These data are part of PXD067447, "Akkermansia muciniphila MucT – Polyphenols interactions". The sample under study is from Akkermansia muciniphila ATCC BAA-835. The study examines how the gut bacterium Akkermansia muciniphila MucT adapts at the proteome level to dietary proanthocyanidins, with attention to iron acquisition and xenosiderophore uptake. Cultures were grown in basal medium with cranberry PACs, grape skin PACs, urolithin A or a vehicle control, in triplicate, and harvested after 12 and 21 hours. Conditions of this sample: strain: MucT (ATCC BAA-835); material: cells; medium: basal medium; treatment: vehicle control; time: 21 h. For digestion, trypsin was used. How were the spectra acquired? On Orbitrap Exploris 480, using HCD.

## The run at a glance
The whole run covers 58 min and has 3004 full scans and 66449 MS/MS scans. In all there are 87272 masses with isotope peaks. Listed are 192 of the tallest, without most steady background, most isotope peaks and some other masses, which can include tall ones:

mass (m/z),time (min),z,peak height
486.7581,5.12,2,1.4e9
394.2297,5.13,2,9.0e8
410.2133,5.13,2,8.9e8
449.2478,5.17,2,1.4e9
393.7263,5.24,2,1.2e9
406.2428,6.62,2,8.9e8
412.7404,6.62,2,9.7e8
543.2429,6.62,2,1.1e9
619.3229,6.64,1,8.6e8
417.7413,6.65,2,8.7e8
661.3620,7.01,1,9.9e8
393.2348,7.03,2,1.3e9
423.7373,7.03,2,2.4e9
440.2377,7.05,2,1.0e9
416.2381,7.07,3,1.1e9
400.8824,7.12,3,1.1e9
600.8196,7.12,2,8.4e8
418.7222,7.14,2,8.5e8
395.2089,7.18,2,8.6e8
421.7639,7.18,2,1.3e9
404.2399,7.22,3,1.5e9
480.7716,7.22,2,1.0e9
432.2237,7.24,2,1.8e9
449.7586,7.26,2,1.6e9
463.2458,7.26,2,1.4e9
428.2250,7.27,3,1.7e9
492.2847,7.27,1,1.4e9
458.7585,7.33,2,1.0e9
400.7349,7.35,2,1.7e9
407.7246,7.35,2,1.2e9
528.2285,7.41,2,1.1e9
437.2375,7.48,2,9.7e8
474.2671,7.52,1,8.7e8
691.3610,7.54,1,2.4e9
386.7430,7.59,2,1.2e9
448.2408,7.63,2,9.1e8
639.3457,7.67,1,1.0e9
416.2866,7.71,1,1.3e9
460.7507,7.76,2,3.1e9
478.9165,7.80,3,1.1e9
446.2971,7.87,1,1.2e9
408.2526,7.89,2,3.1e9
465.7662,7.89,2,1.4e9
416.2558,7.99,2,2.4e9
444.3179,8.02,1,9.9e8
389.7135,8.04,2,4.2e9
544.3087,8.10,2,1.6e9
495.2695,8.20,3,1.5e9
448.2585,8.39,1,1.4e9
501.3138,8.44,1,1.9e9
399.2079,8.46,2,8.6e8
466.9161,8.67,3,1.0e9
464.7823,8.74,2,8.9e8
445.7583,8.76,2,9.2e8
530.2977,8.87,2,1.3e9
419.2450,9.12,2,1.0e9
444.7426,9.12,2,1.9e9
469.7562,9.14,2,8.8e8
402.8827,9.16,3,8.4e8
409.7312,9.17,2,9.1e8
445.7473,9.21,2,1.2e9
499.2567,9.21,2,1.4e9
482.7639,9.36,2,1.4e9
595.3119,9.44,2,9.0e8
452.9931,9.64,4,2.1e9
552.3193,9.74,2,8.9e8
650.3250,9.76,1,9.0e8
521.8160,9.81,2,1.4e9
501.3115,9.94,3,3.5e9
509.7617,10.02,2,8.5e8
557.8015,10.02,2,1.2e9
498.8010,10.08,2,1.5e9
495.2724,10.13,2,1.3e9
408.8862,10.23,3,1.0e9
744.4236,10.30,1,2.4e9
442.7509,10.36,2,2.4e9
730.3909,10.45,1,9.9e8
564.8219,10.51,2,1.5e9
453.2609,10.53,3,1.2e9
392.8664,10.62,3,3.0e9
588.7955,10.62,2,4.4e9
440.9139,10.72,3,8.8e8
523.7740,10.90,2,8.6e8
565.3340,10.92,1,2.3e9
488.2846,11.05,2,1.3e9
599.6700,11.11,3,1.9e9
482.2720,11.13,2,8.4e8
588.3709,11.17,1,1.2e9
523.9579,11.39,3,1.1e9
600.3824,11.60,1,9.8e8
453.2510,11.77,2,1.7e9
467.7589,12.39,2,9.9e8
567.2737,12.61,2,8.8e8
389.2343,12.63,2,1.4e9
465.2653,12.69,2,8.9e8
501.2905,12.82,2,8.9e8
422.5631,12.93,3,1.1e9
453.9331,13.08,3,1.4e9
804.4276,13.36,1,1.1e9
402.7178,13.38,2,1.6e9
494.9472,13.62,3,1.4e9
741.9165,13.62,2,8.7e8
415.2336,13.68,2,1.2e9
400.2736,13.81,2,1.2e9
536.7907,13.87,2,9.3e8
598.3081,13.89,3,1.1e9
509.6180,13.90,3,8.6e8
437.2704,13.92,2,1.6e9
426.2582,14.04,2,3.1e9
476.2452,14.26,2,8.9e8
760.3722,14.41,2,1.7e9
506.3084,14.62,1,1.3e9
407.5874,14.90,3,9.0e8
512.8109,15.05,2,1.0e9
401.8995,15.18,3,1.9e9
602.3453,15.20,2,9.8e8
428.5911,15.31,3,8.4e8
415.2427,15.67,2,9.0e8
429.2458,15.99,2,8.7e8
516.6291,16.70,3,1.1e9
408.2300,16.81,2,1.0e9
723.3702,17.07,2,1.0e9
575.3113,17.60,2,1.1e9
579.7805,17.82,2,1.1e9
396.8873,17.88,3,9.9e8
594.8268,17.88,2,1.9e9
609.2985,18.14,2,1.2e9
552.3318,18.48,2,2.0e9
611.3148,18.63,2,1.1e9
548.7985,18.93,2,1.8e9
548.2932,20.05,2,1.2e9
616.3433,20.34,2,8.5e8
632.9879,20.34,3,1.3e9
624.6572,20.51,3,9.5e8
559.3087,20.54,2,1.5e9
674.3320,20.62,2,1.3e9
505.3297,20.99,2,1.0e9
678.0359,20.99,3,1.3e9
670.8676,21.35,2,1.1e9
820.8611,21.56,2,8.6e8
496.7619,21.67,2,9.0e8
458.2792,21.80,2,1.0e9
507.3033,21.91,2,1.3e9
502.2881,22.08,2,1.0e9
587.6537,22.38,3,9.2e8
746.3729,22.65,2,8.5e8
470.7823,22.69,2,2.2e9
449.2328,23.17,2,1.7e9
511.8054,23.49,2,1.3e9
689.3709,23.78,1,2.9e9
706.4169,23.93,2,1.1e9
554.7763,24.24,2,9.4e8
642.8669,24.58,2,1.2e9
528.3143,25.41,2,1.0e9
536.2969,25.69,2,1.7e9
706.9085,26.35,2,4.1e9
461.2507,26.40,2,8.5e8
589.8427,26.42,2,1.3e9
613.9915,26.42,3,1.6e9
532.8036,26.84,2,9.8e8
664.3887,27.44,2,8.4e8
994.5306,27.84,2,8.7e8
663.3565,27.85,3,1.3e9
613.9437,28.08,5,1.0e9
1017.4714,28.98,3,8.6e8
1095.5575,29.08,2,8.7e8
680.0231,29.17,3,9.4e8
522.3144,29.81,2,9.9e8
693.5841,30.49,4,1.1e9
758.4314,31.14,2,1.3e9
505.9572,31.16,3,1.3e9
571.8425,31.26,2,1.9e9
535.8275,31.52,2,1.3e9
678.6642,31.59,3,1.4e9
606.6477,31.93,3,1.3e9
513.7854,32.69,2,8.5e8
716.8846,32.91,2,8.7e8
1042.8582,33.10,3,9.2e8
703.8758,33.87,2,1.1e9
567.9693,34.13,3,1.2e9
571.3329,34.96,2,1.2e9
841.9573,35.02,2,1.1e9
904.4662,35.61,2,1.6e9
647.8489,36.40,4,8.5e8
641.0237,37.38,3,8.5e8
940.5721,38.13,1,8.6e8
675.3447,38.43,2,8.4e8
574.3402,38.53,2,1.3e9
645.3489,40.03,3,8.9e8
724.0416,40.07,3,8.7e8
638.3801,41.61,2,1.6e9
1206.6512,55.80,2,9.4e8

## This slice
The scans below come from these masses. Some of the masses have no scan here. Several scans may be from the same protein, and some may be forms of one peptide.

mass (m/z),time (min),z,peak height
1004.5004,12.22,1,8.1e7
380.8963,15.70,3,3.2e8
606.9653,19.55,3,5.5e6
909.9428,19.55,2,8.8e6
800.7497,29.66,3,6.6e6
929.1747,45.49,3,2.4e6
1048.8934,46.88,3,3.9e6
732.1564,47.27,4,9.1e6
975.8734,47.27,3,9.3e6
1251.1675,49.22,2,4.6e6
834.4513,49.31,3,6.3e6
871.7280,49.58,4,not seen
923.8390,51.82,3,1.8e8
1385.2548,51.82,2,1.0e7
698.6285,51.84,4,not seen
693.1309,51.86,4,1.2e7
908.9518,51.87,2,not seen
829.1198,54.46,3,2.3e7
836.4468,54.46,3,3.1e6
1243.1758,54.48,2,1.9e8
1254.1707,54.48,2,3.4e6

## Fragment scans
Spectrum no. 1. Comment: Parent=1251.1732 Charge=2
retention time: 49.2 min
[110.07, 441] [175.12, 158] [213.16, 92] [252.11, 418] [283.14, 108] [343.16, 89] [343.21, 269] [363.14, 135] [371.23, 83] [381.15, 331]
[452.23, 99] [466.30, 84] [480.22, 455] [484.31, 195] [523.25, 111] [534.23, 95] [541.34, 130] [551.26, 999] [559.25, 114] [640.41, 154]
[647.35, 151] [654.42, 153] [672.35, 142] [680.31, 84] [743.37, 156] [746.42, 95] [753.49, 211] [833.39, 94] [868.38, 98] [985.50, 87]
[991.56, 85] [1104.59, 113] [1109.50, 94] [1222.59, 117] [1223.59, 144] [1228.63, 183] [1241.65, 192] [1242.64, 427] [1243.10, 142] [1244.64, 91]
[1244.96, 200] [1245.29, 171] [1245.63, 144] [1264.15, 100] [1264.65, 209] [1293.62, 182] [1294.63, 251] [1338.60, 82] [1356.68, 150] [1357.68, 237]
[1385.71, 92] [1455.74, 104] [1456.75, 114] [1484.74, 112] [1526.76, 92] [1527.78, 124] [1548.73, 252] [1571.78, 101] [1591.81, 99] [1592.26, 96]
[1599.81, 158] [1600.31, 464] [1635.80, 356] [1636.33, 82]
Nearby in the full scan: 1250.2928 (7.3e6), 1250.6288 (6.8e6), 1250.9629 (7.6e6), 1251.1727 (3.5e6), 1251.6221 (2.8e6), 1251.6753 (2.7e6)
Peaks accounted for: 680.31 is y5, 868.38 is y7, 1338.60 is y12, 1548.73 is y14, 213.16 is b2, 484.31 is b5, 654.42 is b7, 753.49 is b8, 1484.74 is y14-CH4SO, 466.30 is b5-H2O
Sequences that fit:
* IVITGIGVISPLGNDLASTWEAM[+15.9949]K: 90%
Protein: 3-oxoacyl-[acyl-carrier-protein] synthase 2 (Amuc_1327, B2UKM8)
Likely co-fragmented peptide: HNEVAPGQFEIAPIFESQNLAVDHNMLVMEVLR [z=3] - 175.12 is y1, 252.11 is b2, 381.15 is b3, 480.22 is b4, 551.26 is b5, 647.35 is y5, 746.42 is y6, 833.39 is b8, 1104.59 is y9, 1109.50 is b10, 1241.65 is y10, 1293.62 is b12, 1356.68 is y11, 1455.74 is y12

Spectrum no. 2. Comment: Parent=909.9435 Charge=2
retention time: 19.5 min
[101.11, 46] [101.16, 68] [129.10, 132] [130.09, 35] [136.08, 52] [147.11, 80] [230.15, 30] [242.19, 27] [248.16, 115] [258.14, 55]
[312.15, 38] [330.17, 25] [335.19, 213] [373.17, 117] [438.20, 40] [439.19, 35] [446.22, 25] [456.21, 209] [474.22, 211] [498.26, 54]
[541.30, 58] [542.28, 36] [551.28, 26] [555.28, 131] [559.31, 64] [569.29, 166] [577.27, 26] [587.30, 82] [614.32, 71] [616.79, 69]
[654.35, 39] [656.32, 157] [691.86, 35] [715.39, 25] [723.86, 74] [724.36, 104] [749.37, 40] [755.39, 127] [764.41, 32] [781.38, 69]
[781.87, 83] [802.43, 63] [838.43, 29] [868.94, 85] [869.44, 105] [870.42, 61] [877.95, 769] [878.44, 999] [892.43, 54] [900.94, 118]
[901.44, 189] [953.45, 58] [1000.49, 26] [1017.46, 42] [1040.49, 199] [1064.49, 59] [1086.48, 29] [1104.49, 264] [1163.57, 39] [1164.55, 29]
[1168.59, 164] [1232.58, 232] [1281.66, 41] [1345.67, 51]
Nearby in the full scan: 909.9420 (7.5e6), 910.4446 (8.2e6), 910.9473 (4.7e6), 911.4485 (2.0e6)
Peaks accounted for: 147.11 is y1, 248.16 is y2, 335.19 is y3, 498.26 is y4, 555.28 is y5, 656.32 is y6, 755.39 is y7, 870.42 is y8, 1017.46 is y9, 1104.49 is y10, 1232.58 is y11, 616.79 is y11++, 1345.67 is y12, 723.86 is y13++, 781.38 is y14++, 258.14 is b3, 373.17 is b4, 474.22 is b5, 587.30 is b6, 802.43 is b8, 1064.49 is b10, 1163.57 is b11, 129.10 is y1-H2O, 130.09 is y1-NH3, 953.45 is y9-CH4SO, 1040.49 is y10-CH4SO, 1086.48 is y10-H2O, 1168.59 is y11-CH4SO, 1281.66 is y12-CH4SO, 691.86 is y13-CH4SO++, 749.37 is y14-CH4SO++, 456.21 is b5-H2O, 569.29 is b6-H2O, 1000.49 is b10-CH4SO, 230.15 is a3, 446.22 is a5, 559.31 is a6, 877.95 is precursor-CH4SO++, 900.94 is precursor-H2O++, 242.19 is int IK, 312.15 is int IDT-H2O, 330.17 is int IDT, 101.11 is immonium K, 136.08 is immonium Y, 724.36 is y13++ M+1, 781.87 is y14++ M+1, 878.44 is precursor-CH4SO++ M+1, 901.44 is precursor-H2O++ M+1
Sequences that fit:
* SGIDTIKSM[+15.9949]DVTGYSTK: 99%
Protein: 3-oxoacyl-[acyl-carrier-protein] synthase 2 (Amuc_1327, B2UKM8)

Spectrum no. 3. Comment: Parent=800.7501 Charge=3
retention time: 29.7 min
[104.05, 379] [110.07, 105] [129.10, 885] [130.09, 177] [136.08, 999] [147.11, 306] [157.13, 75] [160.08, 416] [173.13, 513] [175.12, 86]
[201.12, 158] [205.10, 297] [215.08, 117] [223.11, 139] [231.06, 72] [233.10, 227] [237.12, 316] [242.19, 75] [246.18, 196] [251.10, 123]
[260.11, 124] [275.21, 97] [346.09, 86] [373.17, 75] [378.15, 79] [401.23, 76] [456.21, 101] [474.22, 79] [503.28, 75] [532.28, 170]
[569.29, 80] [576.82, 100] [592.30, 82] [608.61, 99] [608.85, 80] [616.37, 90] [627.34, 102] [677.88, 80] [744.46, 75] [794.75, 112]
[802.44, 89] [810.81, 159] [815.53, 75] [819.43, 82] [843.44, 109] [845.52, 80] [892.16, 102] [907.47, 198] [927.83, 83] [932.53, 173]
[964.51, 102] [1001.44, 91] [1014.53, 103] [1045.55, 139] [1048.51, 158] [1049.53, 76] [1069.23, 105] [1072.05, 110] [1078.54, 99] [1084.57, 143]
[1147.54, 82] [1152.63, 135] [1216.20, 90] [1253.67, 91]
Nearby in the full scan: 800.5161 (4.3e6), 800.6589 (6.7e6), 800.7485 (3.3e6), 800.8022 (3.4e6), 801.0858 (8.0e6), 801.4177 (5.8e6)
Compared with scan 2, this peptide measures about 581.36 Da heavier. Shared peaks include scan 2's b4, b5, b8 and y1. Moved by the same mass, divided by the ion's charge: that scan's y11++ to 907.47 (y17++ here), y13++ to 1014.53 (y19++ here), y14++ to 1072.05 (y20++ here).
Peaks accounted for: 147.11 is y1, 246.18 is y2, 503.28 is y5, 616.37 is y6, 744.46 is y7, 845.52 is y8, 932.53 is y9, 1152.63 is y11, 576.82 is y11++, 1253.67 is y12, 627.34 is y12++, 843.44 is y16++, 907.47 is y17++, 1014.53 is y19++, 1072.05 is y20++, 373.17 is b4, 474.22 is b5, 802.44 is b8, 1048.51 is b10, 129.10 is y1-H2O, 130.09 is y1-NH3, 456.21 is b5-H2O, 569.29 is b6-H2O, 794.75 is precursor-H2O+++, 173.13 is int VT-CO, 201.12 is int VT, 223.11 is int YS-CO, 242.19 is int IK, 251.10 is int YS, 104.05 is immonium M, 136.08 is immonium Y
Sequences that fit:
* SGIDTIKSMDVTGYSTKIAGEVK: 99%
Protein: 3-oxoacyl-[acyl-carrier-protein] synthase 2 (Amuc_1327, B2UKM8)

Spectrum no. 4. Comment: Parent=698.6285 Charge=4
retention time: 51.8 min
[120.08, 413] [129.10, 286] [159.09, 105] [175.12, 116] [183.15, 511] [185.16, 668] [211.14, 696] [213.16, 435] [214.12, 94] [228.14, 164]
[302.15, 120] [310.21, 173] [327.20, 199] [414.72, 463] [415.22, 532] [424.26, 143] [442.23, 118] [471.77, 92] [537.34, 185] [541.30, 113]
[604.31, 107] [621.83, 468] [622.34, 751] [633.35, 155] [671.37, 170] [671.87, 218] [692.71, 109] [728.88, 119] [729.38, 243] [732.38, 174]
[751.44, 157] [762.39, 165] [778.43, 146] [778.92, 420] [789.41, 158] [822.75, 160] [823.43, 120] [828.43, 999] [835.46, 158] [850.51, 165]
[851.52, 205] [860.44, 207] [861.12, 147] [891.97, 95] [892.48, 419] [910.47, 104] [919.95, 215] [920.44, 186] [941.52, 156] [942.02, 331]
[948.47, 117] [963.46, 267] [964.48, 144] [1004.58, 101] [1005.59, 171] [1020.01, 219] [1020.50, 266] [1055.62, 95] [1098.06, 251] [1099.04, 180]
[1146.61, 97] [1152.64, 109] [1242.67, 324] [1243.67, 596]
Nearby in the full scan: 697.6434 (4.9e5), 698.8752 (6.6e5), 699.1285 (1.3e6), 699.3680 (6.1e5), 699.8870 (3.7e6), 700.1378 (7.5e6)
Peaks accounted for: 175.12 is y1, 633.35 is y6, 762.39 is y7, 948.47 is y8, 604.31 is y11++, 919.95 is y17++, 963.46 is y18++, 1020.01 is y19++, 1098.06 is y21++, 732.38 is y21+++, 822.75 is y24+++, 860.44 is y25+++, 213.16 is b2, 185.16 is a2, 228.14 is int GIG, 327.20 is int GIGV, 159.09 is immonium W
Sequences that fit:
* IVITGIGVISPLGNDLASTWEAMKAGR with a sodium ion in place of a proton (+21.982 Da); the site is not settled: 40%
* other: 60%
Protein: 3-oxoacyl-[acyl-carrier-protein] synthase 2 (Amuc_1327, B2UKM8), if the peptide is right

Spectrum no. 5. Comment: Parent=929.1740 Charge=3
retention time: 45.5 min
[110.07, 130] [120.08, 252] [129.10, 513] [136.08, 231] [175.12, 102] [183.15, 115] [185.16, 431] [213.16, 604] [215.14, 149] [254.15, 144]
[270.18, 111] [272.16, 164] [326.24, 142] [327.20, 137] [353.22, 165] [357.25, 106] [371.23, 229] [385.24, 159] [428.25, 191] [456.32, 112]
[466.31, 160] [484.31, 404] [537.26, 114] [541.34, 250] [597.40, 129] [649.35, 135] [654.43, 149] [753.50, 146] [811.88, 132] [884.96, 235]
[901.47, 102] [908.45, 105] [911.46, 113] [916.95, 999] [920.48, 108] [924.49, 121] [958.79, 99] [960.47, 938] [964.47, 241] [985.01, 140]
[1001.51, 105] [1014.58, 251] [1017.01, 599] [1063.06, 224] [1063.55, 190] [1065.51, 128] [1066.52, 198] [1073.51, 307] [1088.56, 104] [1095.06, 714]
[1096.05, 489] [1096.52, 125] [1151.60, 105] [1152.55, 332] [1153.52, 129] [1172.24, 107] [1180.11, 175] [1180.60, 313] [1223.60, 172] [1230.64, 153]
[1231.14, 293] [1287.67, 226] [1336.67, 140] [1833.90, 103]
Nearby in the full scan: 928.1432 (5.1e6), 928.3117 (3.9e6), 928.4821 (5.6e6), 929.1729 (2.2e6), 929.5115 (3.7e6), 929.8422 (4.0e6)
Compared with scan 1, this peptide measures about 284.17 Da heavier. Recurring here: that scan's b2, b5, b7 and b8. Moved by the same mass: that scan's y5 to 964.47 (y8 here), y7 to 1152.55 (y10 here).
Peaks accounted for: 175.12 is y1, 649.35 is y6, 964.47 is y8, 1065.51 is y9, 1152.55 is y10, 1223.60 is y11, 1336.67 is y12, 811.88 is y15++, 916.95 is y17++, 960.47 is y18++, 1017.01 is y19++, 1095.06 is y21++, 1151.60 is y22++, 1180.11 is y23++, 1230.64 is y24++, 213.16 is b2, 326.24 is b3, 484.31 is b5, 597.40 is b6, 654.43 is b7, 753.50 is b8, 884.96 is y17-CH4SO++, 908.45 is y17-NH3++, 985.01 is y19-CH4SO++, 1063.06 is y21-CH4SO++, 466.31 is b5-H2O, 185.16 is a2, 456.32 is a5, 215.14 is int IT, 254.15 is int ITG-H2O, 270.18 is int IGV, 272.16 is int ITG, 327.20 is int GIGV, 371.23 is int VITG, 385.24 is int ITGI, 1180.60 is y23++ M+1, 1231.14 is y24++ M+1
Sequences that fit:
* IVITGIGVISPLGNDLASTWEAM[+15.9949]KAGR: 99%
Protein: 3-oxoacyl-[acyl-carrier-protein] synthase 2 (Amuc_1327, B2UKM8)

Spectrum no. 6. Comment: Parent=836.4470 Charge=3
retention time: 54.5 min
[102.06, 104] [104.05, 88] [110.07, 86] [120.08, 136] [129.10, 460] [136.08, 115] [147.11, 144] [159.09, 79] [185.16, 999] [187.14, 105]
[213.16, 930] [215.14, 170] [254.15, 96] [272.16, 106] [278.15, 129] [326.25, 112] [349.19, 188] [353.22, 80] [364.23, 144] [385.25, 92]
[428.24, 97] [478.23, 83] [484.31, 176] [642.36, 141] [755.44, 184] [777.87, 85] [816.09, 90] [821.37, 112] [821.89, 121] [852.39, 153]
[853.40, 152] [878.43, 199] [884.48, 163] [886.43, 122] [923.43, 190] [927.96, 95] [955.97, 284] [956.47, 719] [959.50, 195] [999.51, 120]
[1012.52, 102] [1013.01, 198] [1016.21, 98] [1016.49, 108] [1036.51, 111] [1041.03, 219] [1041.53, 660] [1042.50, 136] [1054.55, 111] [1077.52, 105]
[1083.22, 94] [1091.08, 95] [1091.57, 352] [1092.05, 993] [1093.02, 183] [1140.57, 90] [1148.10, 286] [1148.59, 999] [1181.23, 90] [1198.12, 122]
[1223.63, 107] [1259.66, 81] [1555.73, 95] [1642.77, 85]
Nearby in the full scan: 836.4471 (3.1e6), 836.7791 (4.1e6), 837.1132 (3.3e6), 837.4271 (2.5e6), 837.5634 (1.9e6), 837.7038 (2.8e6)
Relative to scan 5, this peptide measures about 278.18 Da lighter. Recurring here: that scan's b2, b3 and b5. Moved by the same mass, divided by the ion's charge: scan 5's y17++ to 777.87 (y14++ here), y18++ to 821.37 (y15++ here), y21++ to 955.97 (y18++ here), y22++ to 1012.52 (y19++ here), y23++ to 1041.03 (y20++ here).
Peaks accounted for: 147.11 is y1, 278.15 is y2, 349.19 is y3, 478.23 is y4, 852.39 is y7, 923.43 is y8, 1036.51 is y9, 777.87 is y14++, 821.37 is y15++, 955.97 is y18++, 1012.52 is y19++, 1041.03 is y20++, 1148.10 is y22++, 213.16 is b2, 326.25 is b3, 484.31 is b5, 129.10 is y1-H2O, 185.16 is a2, 254.15 is int ITG-H2O, 272.16 is int ITG, 385.25 is int ITGI, 102.06 is immonium E, 104.05 is immonium M, 159.09 is immonium W, 1013.01 is y19++ M+1
Sequences that fit:
* IVITGIGVISPLGNDLASTWEAMK and a sodium ion in place of a proton (+21.982 Da), position not fixed by the fragments: 90%
Protein: 3-oxoacyl-[acyl-carrier-protein] synthase 2 (Amuc_1327, B2UKM8)

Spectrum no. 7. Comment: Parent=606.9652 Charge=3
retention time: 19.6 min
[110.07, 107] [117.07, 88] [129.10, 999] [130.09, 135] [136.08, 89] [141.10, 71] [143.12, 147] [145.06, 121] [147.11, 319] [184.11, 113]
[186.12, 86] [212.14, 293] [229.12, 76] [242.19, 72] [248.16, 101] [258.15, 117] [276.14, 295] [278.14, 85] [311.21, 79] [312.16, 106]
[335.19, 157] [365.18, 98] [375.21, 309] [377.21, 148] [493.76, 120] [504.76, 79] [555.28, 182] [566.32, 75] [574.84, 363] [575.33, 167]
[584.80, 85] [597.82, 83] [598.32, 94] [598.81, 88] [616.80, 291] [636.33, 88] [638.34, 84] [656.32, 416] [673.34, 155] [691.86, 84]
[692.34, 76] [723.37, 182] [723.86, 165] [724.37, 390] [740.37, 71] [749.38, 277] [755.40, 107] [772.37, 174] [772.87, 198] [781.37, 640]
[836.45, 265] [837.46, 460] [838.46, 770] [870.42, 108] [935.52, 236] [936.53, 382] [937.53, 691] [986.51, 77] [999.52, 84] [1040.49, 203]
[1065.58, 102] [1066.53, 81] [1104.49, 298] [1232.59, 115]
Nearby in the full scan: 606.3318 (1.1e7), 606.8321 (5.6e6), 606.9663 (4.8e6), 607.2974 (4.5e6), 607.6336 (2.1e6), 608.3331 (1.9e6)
The same neutral mass as scan 2, in a different charge state and at about the same time. The peaks in common include that scan's y6, y7, y8, y10, y11, y11++, y13++ and y14++.
Peaks accounted for: 147.11 is y1, 248.16 is y2, 335.19 is y3, 555.28 is y5, 656.32 is y6, 755.40 is y7, 870.42 is y8, 1104.49 is y10, 1232.59 is y11, 616.80 is y11++, 673.34 is y12++, 723.86 is y13++, 781.37 is y14++, 145.06 is b2, 258.15 is b3, 129.10 is y1-H2O, 130.09 is y1-NH3, 1040.49 is y10-CH4SO, 584.80 is y11-CH4SO++, 691.86 is y13-CH4SO++, 749.38 is y14-CH4SO++, 772.37 is y14-H2O++, 772.87 is y14-NH3++, 117.07 is a2, 136.08 is immonium Y
Sequences that fit:
* SGIDTIKSM[+15.9949]DVTGYSTK: 99%
Protein: 3-oxoacyl-[acyl-carrier-protein] synthase 2 (Amuc_1327, B2UKM8)

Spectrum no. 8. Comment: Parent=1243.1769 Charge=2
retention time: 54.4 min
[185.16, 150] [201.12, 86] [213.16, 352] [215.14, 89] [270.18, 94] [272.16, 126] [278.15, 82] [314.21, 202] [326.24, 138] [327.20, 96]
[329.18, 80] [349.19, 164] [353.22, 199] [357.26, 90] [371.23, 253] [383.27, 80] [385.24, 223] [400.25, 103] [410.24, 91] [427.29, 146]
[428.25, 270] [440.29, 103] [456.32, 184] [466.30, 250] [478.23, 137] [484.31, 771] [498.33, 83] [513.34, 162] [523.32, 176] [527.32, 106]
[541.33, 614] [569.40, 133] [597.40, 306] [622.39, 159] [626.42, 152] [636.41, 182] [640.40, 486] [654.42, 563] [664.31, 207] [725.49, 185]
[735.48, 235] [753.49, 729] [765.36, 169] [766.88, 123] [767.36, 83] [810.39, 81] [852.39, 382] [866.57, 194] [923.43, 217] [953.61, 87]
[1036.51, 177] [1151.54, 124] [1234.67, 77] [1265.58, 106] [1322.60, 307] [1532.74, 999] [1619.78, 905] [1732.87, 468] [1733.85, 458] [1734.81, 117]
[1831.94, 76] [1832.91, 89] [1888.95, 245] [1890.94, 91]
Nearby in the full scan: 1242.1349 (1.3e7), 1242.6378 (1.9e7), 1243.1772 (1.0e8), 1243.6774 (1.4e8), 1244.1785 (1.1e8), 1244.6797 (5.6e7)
Against scan 1, the neutral mass is about 15.99 Da lighter. Recurring here: that scan's b2, b5, b7 and b8. Moved by the same mass: scan 1's y5 to 664.31, y7 to 852.39, y12 to 1322.60, y14 to 1532.74.
Peaks accounted for: 278.15 is y2, 349.19 is y3, 478.23 is y4, 664.31 is y5, 765.36 is y6, 852.39 is y7, 923.43 is y8, 1036.51 is y9, 1151.54 is y10, 1265.58 is y11, 1322.60 is y12, 1532.74 is y14, 766.88 is y14++, 1619.78 is y15, 810.39 is y15++, 1732.87 is y16, 1831.94 is y17, 1888.95 is y18, 213.16 is b2, 326.24 is b3, 427.29 is b4, 484.31 is b5, 597.40 is b6, 654.42 is b7, 753.49 is b8, 866.57 is b9, 953.61 is b10, 466.30 is b5-H2O, 636.41 is b7-H2O, 735.48 is b8-H2O, 185.16 is a2, 456.32 is a5, 569.40 is a6, 626.42 is a7, 725.49 is a8, 1234.67 is precursor-NH3++, 201.12 is int IS, 215.14 is int IT, 270.18 is int IGV, 272.16 is int ITG, 314.21 is int VIT, 327.20 is int GIGV, 329.18 is int TGIG, 371.23 is int VITG, 383.27 is int IGVI, 385.24 is int ITGI
Sequences that fit:
* IVITGIGVISPLGNDLASTWEAMK: 99%
Protein: 3-oxoacyl-[acyl-carrier-protein] synthase 2 (Amuc_1327, B2UKM8)

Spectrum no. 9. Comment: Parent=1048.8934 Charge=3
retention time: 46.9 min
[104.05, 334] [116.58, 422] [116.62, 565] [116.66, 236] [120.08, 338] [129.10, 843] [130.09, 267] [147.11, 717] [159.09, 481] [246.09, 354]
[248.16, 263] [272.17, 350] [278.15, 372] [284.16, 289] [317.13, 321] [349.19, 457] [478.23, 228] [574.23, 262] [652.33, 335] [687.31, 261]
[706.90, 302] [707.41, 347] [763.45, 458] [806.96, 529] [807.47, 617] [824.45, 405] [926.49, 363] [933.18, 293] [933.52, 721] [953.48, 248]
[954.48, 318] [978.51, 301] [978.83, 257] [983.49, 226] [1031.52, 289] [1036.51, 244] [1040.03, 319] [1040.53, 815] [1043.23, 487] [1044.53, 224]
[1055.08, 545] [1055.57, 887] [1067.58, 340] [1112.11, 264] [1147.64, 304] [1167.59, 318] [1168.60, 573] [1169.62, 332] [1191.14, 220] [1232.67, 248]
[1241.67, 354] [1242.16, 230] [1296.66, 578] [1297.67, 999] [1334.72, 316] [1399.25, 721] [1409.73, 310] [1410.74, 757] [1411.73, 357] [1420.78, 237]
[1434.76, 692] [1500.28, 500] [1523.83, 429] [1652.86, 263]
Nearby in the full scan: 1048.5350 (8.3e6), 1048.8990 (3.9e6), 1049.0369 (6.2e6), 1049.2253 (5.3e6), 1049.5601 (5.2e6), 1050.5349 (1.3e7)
Relative to scan 8, the neutral mass is about 659.32 Da heavier. Shared peaks include scan 8's y2, y3, y4 and y9.
Peaks accounted for: 147.11 is y1, 278.15 is y2, 349.19 is y3, 478.23 is y4, 1036.51 is y9, 933.18 is y26+++, 706.90 is b13++, 763.45 is b14++, 806.96 is b15++, 1055.08 is b20++, 129.10 is y1-H2O, 130.09 is y1-NH3, 1232.67 is b24-NH3++, 1043.23 is precursor-NH3+++, 104.05 is immonium M, 159.09 is immonium W, 707.41 is b13++ M+1, 807.47 is b15++ M+1, 933.52 is y26+++ M+1, 1055.57 is b20++ M+1
Sequences that fit:
* MTDRRIVITGIGVISPLGNDLASTWEAMK: 90%
Protein: 3-oxoacyl-[acyl-carrier-protein] synthase 2 (Amuc_1327, B2UKM8)

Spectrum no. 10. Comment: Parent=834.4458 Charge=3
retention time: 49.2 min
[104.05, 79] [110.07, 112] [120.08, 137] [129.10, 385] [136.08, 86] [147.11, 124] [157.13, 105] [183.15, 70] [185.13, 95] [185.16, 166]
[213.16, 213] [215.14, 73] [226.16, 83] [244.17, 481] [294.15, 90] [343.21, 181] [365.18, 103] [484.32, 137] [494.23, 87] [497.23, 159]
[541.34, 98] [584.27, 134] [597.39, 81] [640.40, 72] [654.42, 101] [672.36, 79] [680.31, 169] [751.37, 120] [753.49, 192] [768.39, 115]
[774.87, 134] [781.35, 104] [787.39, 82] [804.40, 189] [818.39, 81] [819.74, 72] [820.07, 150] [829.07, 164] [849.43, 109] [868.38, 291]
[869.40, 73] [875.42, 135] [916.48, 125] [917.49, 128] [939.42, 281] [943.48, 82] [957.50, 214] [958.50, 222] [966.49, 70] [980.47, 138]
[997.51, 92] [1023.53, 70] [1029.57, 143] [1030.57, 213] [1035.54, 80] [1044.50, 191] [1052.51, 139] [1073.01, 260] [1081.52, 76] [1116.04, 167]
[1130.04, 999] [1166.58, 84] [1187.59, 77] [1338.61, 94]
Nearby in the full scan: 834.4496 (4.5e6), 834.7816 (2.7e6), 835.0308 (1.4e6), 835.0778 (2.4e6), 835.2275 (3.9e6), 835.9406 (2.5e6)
The same neutral mass as scan 1, at another charge and at about the same time. The peaks in common include scan 1's b2, b5, b7, b8, y5, y7 and y12.
Peaks accounted for: 147.11 is y1, 294.15 is y2, 365.18 is y3, 494.23 is y4, 680.31 is y5, 781.35 is y6, 868.38 is y7, 939.42 is y8, 1052.51 is y9, 584.27 is y10++, 1338.61 is y12, 774.87 is y14++, 818.39 is y15++, 213.16 is b2, 484.32 is b5, 597.39 is b6, 654.42 is b7, 753.49 is b8, 129.10 is y1-H2O, 875.42 is y8-CH4SO, 185.16 is a2, 497.23 is int PLGND, 104.05 is immonium M
Sequences that fit:
* IVITGIGVISPLGNDLASTWEAM[+15.9949]K: 99%
Protein: 3-oxoacyl-[acyl-carrier-protein] synthase 2 (Amuc_1327, B2UKM8)

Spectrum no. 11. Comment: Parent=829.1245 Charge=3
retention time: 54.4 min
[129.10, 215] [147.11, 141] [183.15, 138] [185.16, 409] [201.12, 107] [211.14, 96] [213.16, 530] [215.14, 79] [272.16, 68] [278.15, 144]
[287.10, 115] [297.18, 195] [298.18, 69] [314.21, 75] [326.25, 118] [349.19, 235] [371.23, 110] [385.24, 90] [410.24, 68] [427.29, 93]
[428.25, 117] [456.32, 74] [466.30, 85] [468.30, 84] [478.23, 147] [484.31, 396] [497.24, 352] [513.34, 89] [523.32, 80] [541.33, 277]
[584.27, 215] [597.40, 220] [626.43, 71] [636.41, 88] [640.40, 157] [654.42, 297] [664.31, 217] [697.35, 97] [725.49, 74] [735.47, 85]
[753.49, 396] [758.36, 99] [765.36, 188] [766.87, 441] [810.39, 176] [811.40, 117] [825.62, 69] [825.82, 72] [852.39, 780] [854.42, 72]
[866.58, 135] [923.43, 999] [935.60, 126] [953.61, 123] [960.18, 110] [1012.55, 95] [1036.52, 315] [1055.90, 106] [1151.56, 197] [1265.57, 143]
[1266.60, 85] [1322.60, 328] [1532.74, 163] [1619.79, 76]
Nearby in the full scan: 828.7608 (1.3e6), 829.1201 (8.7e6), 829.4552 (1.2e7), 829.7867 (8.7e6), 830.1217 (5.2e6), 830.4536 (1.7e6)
The same neutral mass as scan 8, at another charge and at about the same time. Recurring here: scan 8's y8, y9, y11, y12, y14, y14++, y15 and y15++.
Peaks accounted for: 147.11 is y1, 278.15 is y2, 349.19 is y3, 478.23 is y4, 664.31 is y5, 765.36 is y6, 852.39 is y7, 923.43 is y8, 1036.52 is y9, 1265.57 is y11, 1322.60 is y12, 1532.74 is y14, 766.87 is y14++, 1619.79 is y15, 810.39 is y15++, 213.16 is b2, 326.25 is b3, 427.29 is b4, 484.31 is b5, 597.40 is b6, 654.42 is b7, 753.49 is b8, 953.61 is b10, 129.10 is y1-H2O, 758.36 is y14-NH3++, 466.30 is b5-H2O, 636.41 is b7-H2O, 735.47 is b8-H2O, 935.60 is b10-H2O, 185.16 is a2, 456.32 is a5, 626.43 is a7, 725.49 is a8, 183.15 is int PL-CO, 201.12 is int IS, 211.14 is int PL, 215.14 is int IT, 272.16 is int ITG, 287.10 is int GND, 298.18 is int ISP, 314.21 is int VIT, 371.23 is int VITG, 385.24 is int ITGI, 497.24 is int PLGND
Sequences that fit:
* IVITGIGVISPLGNDLASTWEAMK: 90%
Protein: 3-oxoacyl-[acyl-carrier-protein] synthase 2 (Amuc_1327, B2UKM8)

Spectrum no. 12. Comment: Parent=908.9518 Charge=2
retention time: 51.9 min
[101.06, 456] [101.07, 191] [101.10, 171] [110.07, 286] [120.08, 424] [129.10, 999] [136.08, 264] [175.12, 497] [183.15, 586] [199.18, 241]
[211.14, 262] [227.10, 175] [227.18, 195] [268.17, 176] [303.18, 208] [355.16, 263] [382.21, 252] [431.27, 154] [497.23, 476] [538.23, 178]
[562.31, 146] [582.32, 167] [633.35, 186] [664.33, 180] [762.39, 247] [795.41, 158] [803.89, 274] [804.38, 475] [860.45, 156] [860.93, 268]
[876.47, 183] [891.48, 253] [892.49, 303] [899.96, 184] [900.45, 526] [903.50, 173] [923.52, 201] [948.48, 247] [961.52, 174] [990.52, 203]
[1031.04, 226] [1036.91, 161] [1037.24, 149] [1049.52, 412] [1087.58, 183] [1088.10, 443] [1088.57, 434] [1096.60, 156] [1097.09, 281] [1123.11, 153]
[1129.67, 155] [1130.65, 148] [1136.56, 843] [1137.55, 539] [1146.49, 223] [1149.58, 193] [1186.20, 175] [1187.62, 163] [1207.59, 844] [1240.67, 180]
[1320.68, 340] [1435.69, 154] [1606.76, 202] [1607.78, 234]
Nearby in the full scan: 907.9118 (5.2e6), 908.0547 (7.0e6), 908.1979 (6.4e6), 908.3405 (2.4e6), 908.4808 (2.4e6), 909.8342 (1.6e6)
Peaks accounted for: 175.12 is y1, 303.18 is y3, 431.27 is y4, 562.31 is y5, 633.35 is y6, 762.39 is y7, 948.48 is y8, 1049.52 is y9, 1136.56 is y10, 1207.59 is y11, 1320.68 is y12, 1435.69 is y13, 1606.76 is y15, 803.89 is y15++, 211.14 is b2, 268.17 is b3, 382.21 is b4, 497.23 is b5, 664.33 is b7-NH3, 183.15 is a2, 899.96 is precursor-H2O++
Sequences that fit:
* PLGNDLASTWEAMKAGR: 99%
Protein: 3-oxoacyl-[acyl-carrier-protein] synthase 2 (Amuc_1327, B2UKM8)

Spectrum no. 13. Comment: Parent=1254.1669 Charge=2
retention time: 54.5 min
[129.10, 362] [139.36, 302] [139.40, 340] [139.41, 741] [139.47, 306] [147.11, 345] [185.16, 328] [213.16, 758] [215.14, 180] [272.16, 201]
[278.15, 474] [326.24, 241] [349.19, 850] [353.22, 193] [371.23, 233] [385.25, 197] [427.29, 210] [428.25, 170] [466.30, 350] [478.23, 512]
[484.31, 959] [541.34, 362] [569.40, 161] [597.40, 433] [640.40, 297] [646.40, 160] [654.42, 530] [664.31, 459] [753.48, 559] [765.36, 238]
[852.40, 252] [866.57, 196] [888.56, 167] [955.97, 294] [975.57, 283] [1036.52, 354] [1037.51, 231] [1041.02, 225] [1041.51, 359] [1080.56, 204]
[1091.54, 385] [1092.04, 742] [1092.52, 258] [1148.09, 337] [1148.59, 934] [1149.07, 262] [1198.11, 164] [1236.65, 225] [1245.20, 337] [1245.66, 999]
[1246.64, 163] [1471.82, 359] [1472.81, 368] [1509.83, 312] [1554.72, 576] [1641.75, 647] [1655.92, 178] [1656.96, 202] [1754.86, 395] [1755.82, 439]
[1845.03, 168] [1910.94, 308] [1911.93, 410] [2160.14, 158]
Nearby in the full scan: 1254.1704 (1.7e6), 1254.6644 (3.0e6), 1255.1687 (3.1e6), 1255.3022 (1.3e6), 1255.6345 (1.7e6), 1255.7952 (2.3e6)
Same neutral mass as scan 6, in a different charge state and at about the same time. Shared peaks include that scan's y2, y3, y4, y7, y9, y18++, y20++ and y22++.
Peaks accounted for: 147.11 is y1, 278.15 is y2, 349.19 is y3, 478.23 is y4, 664.31 is y5, 765.36 is y6, 852.40 is y7, 1036.52 is y9, 1554.72 is y14, 1641.75 is y15, 1754.86 is y16, 1910.94 is y18, 955.97 is y18++, 1041.02 is y20++, 1091.54 is y21++, 1148.09 is y22++, 213.16 is b2, 326.24 is b3, 427.29 is b4, 484.31 is b5, 597.40 is b6, 654.42 is b7, 753.48 is b8, 866.57 is b9, 1471.82 is b15, 1655.92 is b17, 129.10 is y1-H2O, 466.30 is b5-H2O, 185.16 is a2, 1245.66 is precursor-NH3++, 215.14 is int IT, 272.16 is int ITG, 371.23 is int VITG, 385.25 is int ITGI, 1092.04 is y21++ M+1, 1472.81 is b15 M+1, 1911.93 is y18 M+1
Sequences that fit:
* IVITGIGVISPLGNDLASTWEAMK with a sodium ion in place of a proton (+21.982 Da) (unlocalised): 90%
Protein: 3-oxoacyl-[acyl-carrier-protein] synthase 2 (Amuc_1327, B2UKM8)

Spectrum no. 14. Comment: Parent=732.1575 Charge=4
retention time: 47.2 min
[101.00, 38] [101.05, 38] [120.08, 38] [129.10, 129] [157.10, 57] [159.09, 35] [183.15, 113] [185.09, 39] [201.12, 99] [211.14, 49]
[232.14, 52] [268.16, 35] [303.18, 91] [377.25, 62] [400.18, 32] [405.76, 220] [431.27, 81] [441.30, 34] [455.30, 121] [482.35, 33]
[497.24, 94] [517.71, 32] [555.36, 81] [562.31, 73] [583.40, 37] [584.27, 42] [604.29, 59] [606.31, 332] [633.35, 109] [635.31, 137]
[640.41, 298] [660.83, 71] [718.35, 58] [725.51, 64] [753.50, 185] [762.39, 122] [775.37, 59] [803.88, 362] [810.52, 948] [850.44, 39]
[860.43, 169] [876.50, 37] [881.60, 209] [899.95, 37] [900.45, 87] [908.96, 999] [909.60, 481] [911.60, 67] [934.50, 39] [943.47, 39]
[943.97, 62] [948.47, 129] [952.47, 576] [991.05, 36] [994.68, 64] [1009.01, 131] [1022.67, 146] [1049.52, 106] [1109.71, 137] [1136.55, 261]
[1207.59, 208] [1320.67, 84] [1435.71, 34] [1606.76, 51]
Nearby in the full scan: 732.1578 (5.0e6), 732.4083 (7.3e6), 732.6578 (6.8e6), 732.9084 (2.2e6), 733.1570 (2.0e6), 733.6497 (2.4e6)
Compared with scan 12, this peptide measures about 1108.71 Da heavier. The peaks in common include that scan's y8, y9, y10, y11, y12, y13, y15 and y15++.
Peaks accounted for: 232.14 is y2, 303.18 is y3, 431.27 is y4, 562.31 is y5, 633.35 is y6, 762.39 is y7, 948.47 is y8, 1049.52 is y9, 1136.55 is y10, 1207.59 is y11, 604.29 is y11++, 1320.67 is y12, 660.83 is y12++, 1435.71 is y13, 718.35 is y13++, 775.37 is y14++, 1606.76 is y15, 803.88 is y15++, 860.43 is y16++, 908.96 is y17++, 606.31 is y17+++, 952.47 is y18++, 635.31 is y18+++, 1009.01 is y19++, 482.35 is b4, 640.41 is b6, 753.50 is b7, 377.25 is b7++, 810.52 is b8, 405.76 is b8++, 455.30 is b9++, 1022.67 is b10, 1109.71 is b11, 555.36 is b11++, 899.95 is y17-H2O++, 900.45 is y17-NH3++, 943.47 is y18-H2O++, 943.97 is y18-NH3++, 725.51 is a7, 994.68 is a10, 129.10 is int GV-CO, 157.10 is int GV, 183.15 is int PL-CO, 185.09 is int SP, 201.12 is int IS, 211.14 is int PL, 268.16 is int PLG, 400.18 is int LGND, 497.24 is int PLGND, 159.09 is immonium W
Sequences that fit:
* RIVITGIGVISPLGNDLASTWEAMKAGR: 99%
Protein: 3-oxoacyl-[acyl-carrier-protein] synthase 2 (Amuc_1327, B2UKM8)

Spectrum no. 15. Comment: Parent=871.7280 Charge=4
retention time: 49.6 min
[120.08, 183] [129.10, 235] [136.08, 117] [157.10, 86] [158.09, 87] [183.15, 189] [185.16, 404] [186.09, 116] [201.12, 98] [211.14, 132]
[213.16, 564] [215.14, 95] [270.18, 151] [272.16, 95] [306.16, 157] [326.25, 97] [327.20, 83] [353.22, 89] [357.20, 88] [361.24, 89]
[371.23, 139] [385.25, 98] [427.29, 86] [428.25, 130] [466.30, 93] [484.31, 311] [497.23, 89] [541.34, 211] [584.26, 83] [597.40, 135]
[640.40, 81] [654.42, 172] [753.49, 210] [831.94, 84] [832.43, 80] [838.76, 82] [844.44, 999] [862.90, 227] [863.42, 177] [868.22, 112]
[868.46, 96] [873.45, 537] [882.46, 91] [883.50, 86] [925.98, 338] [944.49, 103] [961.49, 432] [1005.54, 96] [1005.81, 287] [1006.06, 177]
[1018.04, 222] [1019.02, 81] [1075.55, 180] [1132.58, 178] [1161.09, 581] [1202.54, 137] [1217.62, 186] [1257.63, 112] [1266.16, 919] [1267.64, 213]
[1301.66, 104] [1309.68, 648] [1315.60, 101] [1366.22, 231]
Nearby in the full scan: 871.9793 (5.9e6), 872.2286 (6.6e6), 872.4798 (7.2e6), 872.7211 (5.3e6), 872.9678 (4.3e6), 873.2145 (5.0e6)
Relative to scan 11, this peptide measures about 998.53 Da heavier. Recurring here: that scan's b2, b3, b4, b5, b6, b7 and b8. Moved by the same mass, divided by the ion's charge: scan 11's y14++ to 1266.16 (y24++ here), y15++ to 1309.68 (y25++ here).
Peaks accounted for: 361.24 is y3, 831.94 is y15++, 882.46 is y16++, 925.98 is y17++, 961.49 is y18++, 1018.04 is y19++, 1075.55 is y20++, 1132.58 is y21++, 1161.09 is y22++, 1217.62 is y23++, 1266.16 is y24++, 844.44 is y24+++, 1309.68 is y25++, 873.45 is y25+++, 1366.22 is y26++, 213.16 is b2, 326.25 is b3, 427.29 is b4, 484.31 is b5, 597.40 is b6, 654.42 is b7, 753.49 is b8, 129.10 is y1-H2O, 1257.63 is y24-NH3++, 466.30 is b5-H2O, 185.16 is a2, 157.10 is int GV, 183.15 is int PL-CO, 201.12 is int IS, 211.14 is int PL, 215.14 is int IT, 270.18 is int IGV, 272.16 is int ITG, 327.20 is int GIGV, 371.23 is int VITG, 385.25 is int ITGI
Sequences that fit:
* IVITGIGVISPLGNDLASTWEAMKAGRSGIDTIK: 99%
Protein: 3-oxoacyl-[acyl-carrier-protein] synthase 2 (Amuc_1327, B2UKM8)

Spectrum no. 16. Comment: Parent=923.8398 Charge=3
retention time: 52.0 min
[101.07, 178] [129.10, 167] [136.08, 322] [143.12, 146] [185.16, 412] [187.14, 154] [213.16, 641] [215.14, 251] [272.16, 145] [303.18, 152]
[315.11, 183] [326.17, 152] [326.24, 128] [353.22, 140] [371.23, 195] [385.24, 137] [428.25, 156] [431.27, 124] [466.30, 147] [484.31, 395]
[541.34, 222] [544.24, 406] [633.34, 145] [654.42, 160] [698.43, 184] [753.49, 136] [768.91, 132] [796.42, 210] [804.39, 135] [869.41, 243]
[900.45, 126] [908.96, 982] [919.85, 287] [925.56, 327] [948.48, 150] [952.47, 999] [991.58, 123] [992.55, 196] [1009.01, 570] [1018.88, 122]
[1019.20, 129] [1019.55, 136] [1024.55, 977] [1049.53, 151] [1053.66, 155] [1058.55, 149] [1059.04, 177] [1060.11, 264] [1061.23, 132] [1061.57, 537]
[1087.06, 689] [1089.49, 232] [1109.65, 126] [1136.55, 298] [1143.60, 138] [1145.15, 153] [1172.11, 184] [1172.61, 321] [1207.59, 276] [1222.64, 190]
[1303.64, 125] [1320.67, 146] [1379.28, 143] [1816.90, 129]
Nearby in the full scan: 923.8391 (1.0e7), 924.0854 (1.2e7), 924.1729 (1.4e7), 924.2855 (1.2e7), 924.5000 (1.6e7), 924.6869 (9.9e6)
Relative to scan 5, the neutral mass is about 16.00 Da lighter. The peaks in common include that scan's b2, b3, b5, b7 and b8. Moved by the same mass: that scan's y8 to 948.48, y9 to 1049.53, y10 to 1136.55, y11 to 1207.59, y12 to 1320.67.
Peaks accounted for: 303.18 is y3, 431.27 is y4, 948.48 is y8, 1049.53 is y9, 1136.55 is y10, 1207.59 is y11, 1320.67 is y12, 1816.90 is y17, 908.96 is y17++, 952.47 is y18++, 1009.01 is y19++, 1058.55 is y20++, 1087.06 is y21++, 1143.60 is y22++, 1172.11 is y23++, 1222.64 is y24++, 213.16 is b2, 326.24 is b3, 484.31 is b5, 654.42 is b7, 753.49 is b8, 1303.64 is y12-NH3, 900.45 is y17-NH3++, 466.30 is b5-H2O, 185.16 is a2, 187.14 is int IT-CO, 215.14 is int IT, 272.16 is int ITG, 371.23 is int VITG, 385.24 is int ITGI, 1172.61 is y23++ M+1
Sequences that fit:
* IVITGIGVISPLGNDLASTWEAMKAGR: 99%
Protein: 3-oxoacyl-[acyl-carrier-protein] synthase 2 (Amuc_1327, B2UKM8)

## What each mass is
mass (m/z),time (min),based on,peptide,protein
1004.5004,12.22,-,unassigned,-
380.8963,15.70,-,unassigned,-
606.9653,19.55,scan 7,SGIDTIKSM[+15.9949]DVTGYSTK,3-oxoacyl-[acyl-carrier-protein] synthase 2 (B2UKM8)
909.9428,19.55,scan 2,SGIDTIKSM[+15.9949]DVTGYSTK,3-oxoacyl-[acyl-carrier-protein] synthase 2 (B2UKM8)
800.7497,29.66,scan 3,SGIDTIKSMDVTGYSTKIAGEVK,3-oxoacyl-[acyl-carrier-protein] synthase 2 (B2UKM8)
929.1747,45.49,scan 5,IVITGIGVISPLGNDLASTWEAM[+15.9949]KAGR,3-oxoacyl-[acyl-carrier-protein] synthase 2 (B2UKM8)
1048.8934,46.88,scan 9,MTDRRIVITGIGVISPLGNDLASTWEAMK,3-oxoacyl-[acyl-carrier-protein] synthase 2 (B2UKM8)
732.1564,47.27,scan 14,RIVITGIGVISPLGNDLASTWEAMKAGR,3-oxoacyl-[acyl-carrier-protein] synthase 2 (B2UKM8)
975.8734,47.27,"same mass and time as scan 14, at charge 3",RIVITGIGVISPLGNDLASTWEAMKAGR,3-oxoacyl-[acyl-carrier-protein] synthase 2 (B2UKM8)
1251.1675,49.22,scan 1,IVITGIGVISPLGNDLASTWEAM[+15.9949]K,3-oxoacyl-[acyl-carrier-protein] synthase 2 (B2UKM8)
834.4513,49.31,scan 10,IVITGIGVISPLGNDLASTWEAM[+15.9949]K,3-oxoacyl-[acyl-carrier-protein] synthase 2 (B2UKM8)
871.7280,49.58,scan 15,IVITGIGVISPLGNDLASTWEAMKAGRSGIDTIK,3-oxoacyl-[acyl-carrier-protein] synthase 2 (B2UKM8)
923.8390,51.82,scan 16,IVITGIGVISPLGNDLASTWEAMKAGR,3-oxoacyl-[acyl-carrier-protein] synthase 2 (B2UKM8)
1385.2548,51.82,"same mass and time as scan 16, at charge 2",IVITGIGVISPLGNDLASTWEAMKAGR,3-oxoacyl-[acyl-carrier-protein] synthase 2 (B2UKM8)
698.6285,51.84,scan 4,IVITGIGVISPLGNDLASTWEAMKAGR with a sodium ion in place of a proton (+21.982 Da) (unlocalised) (only a guess),"3-oxoacyl-[acyl-carrier-protein] synthase 2 (B2UKM8), if the peptide is right"
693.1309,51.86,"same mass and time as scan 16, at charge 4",IVITGIGVISPLGNDLASTWEAMKAGR,3-oxoacyl-[acyl-carrier-protein] synthase 2 (B2UKM8)
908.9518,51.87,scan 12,PLGNDLASTWEAMKAGR,3-oxoacyl-[acyl-carrier-protein] synthase 2 (B2UKM8)
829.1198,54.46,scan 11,IVITGIGVISPLGNDLASTWEAMK,3-oxoacyl-[acyl-carrier-protein] synthase 2 (B2UKM8)
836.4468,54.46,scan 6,IVITGIGVISPLGNDLASTWEAMK with a sodium ion in place of a proton (+21.982 Da) (unlocalised),3-oxoacyl-[acyl-carrier-protein] synthase 2 (B2UKM8)
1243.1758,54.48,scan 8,IVITGIGVISPLGNDLASTWEAMK,3-oxoacyl-[acyl-carrier-protein] synthase 2 (B2UKM8)
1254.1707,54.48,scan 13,IVITGIGVISPLGNDLASTWEAMK + a sodium ion in place of a proton (+21.982 Da) (site open),3-oxoacyl-[acyl-carrier-protein] synthase 2 (B2UKM8)

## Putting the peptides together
- Scans 1, 2, 3, 5, 6, 7, 8, 9, 10, 11, 12, 13, 14, 15 and 16: 8 peptides of 3-oxoacyl-[acyl-carrier-protein] synthase 2 (Amuc_1327, B2UKM8). These scans cover residues 1-55 of its 415 residues. Scan 4 may belong here too.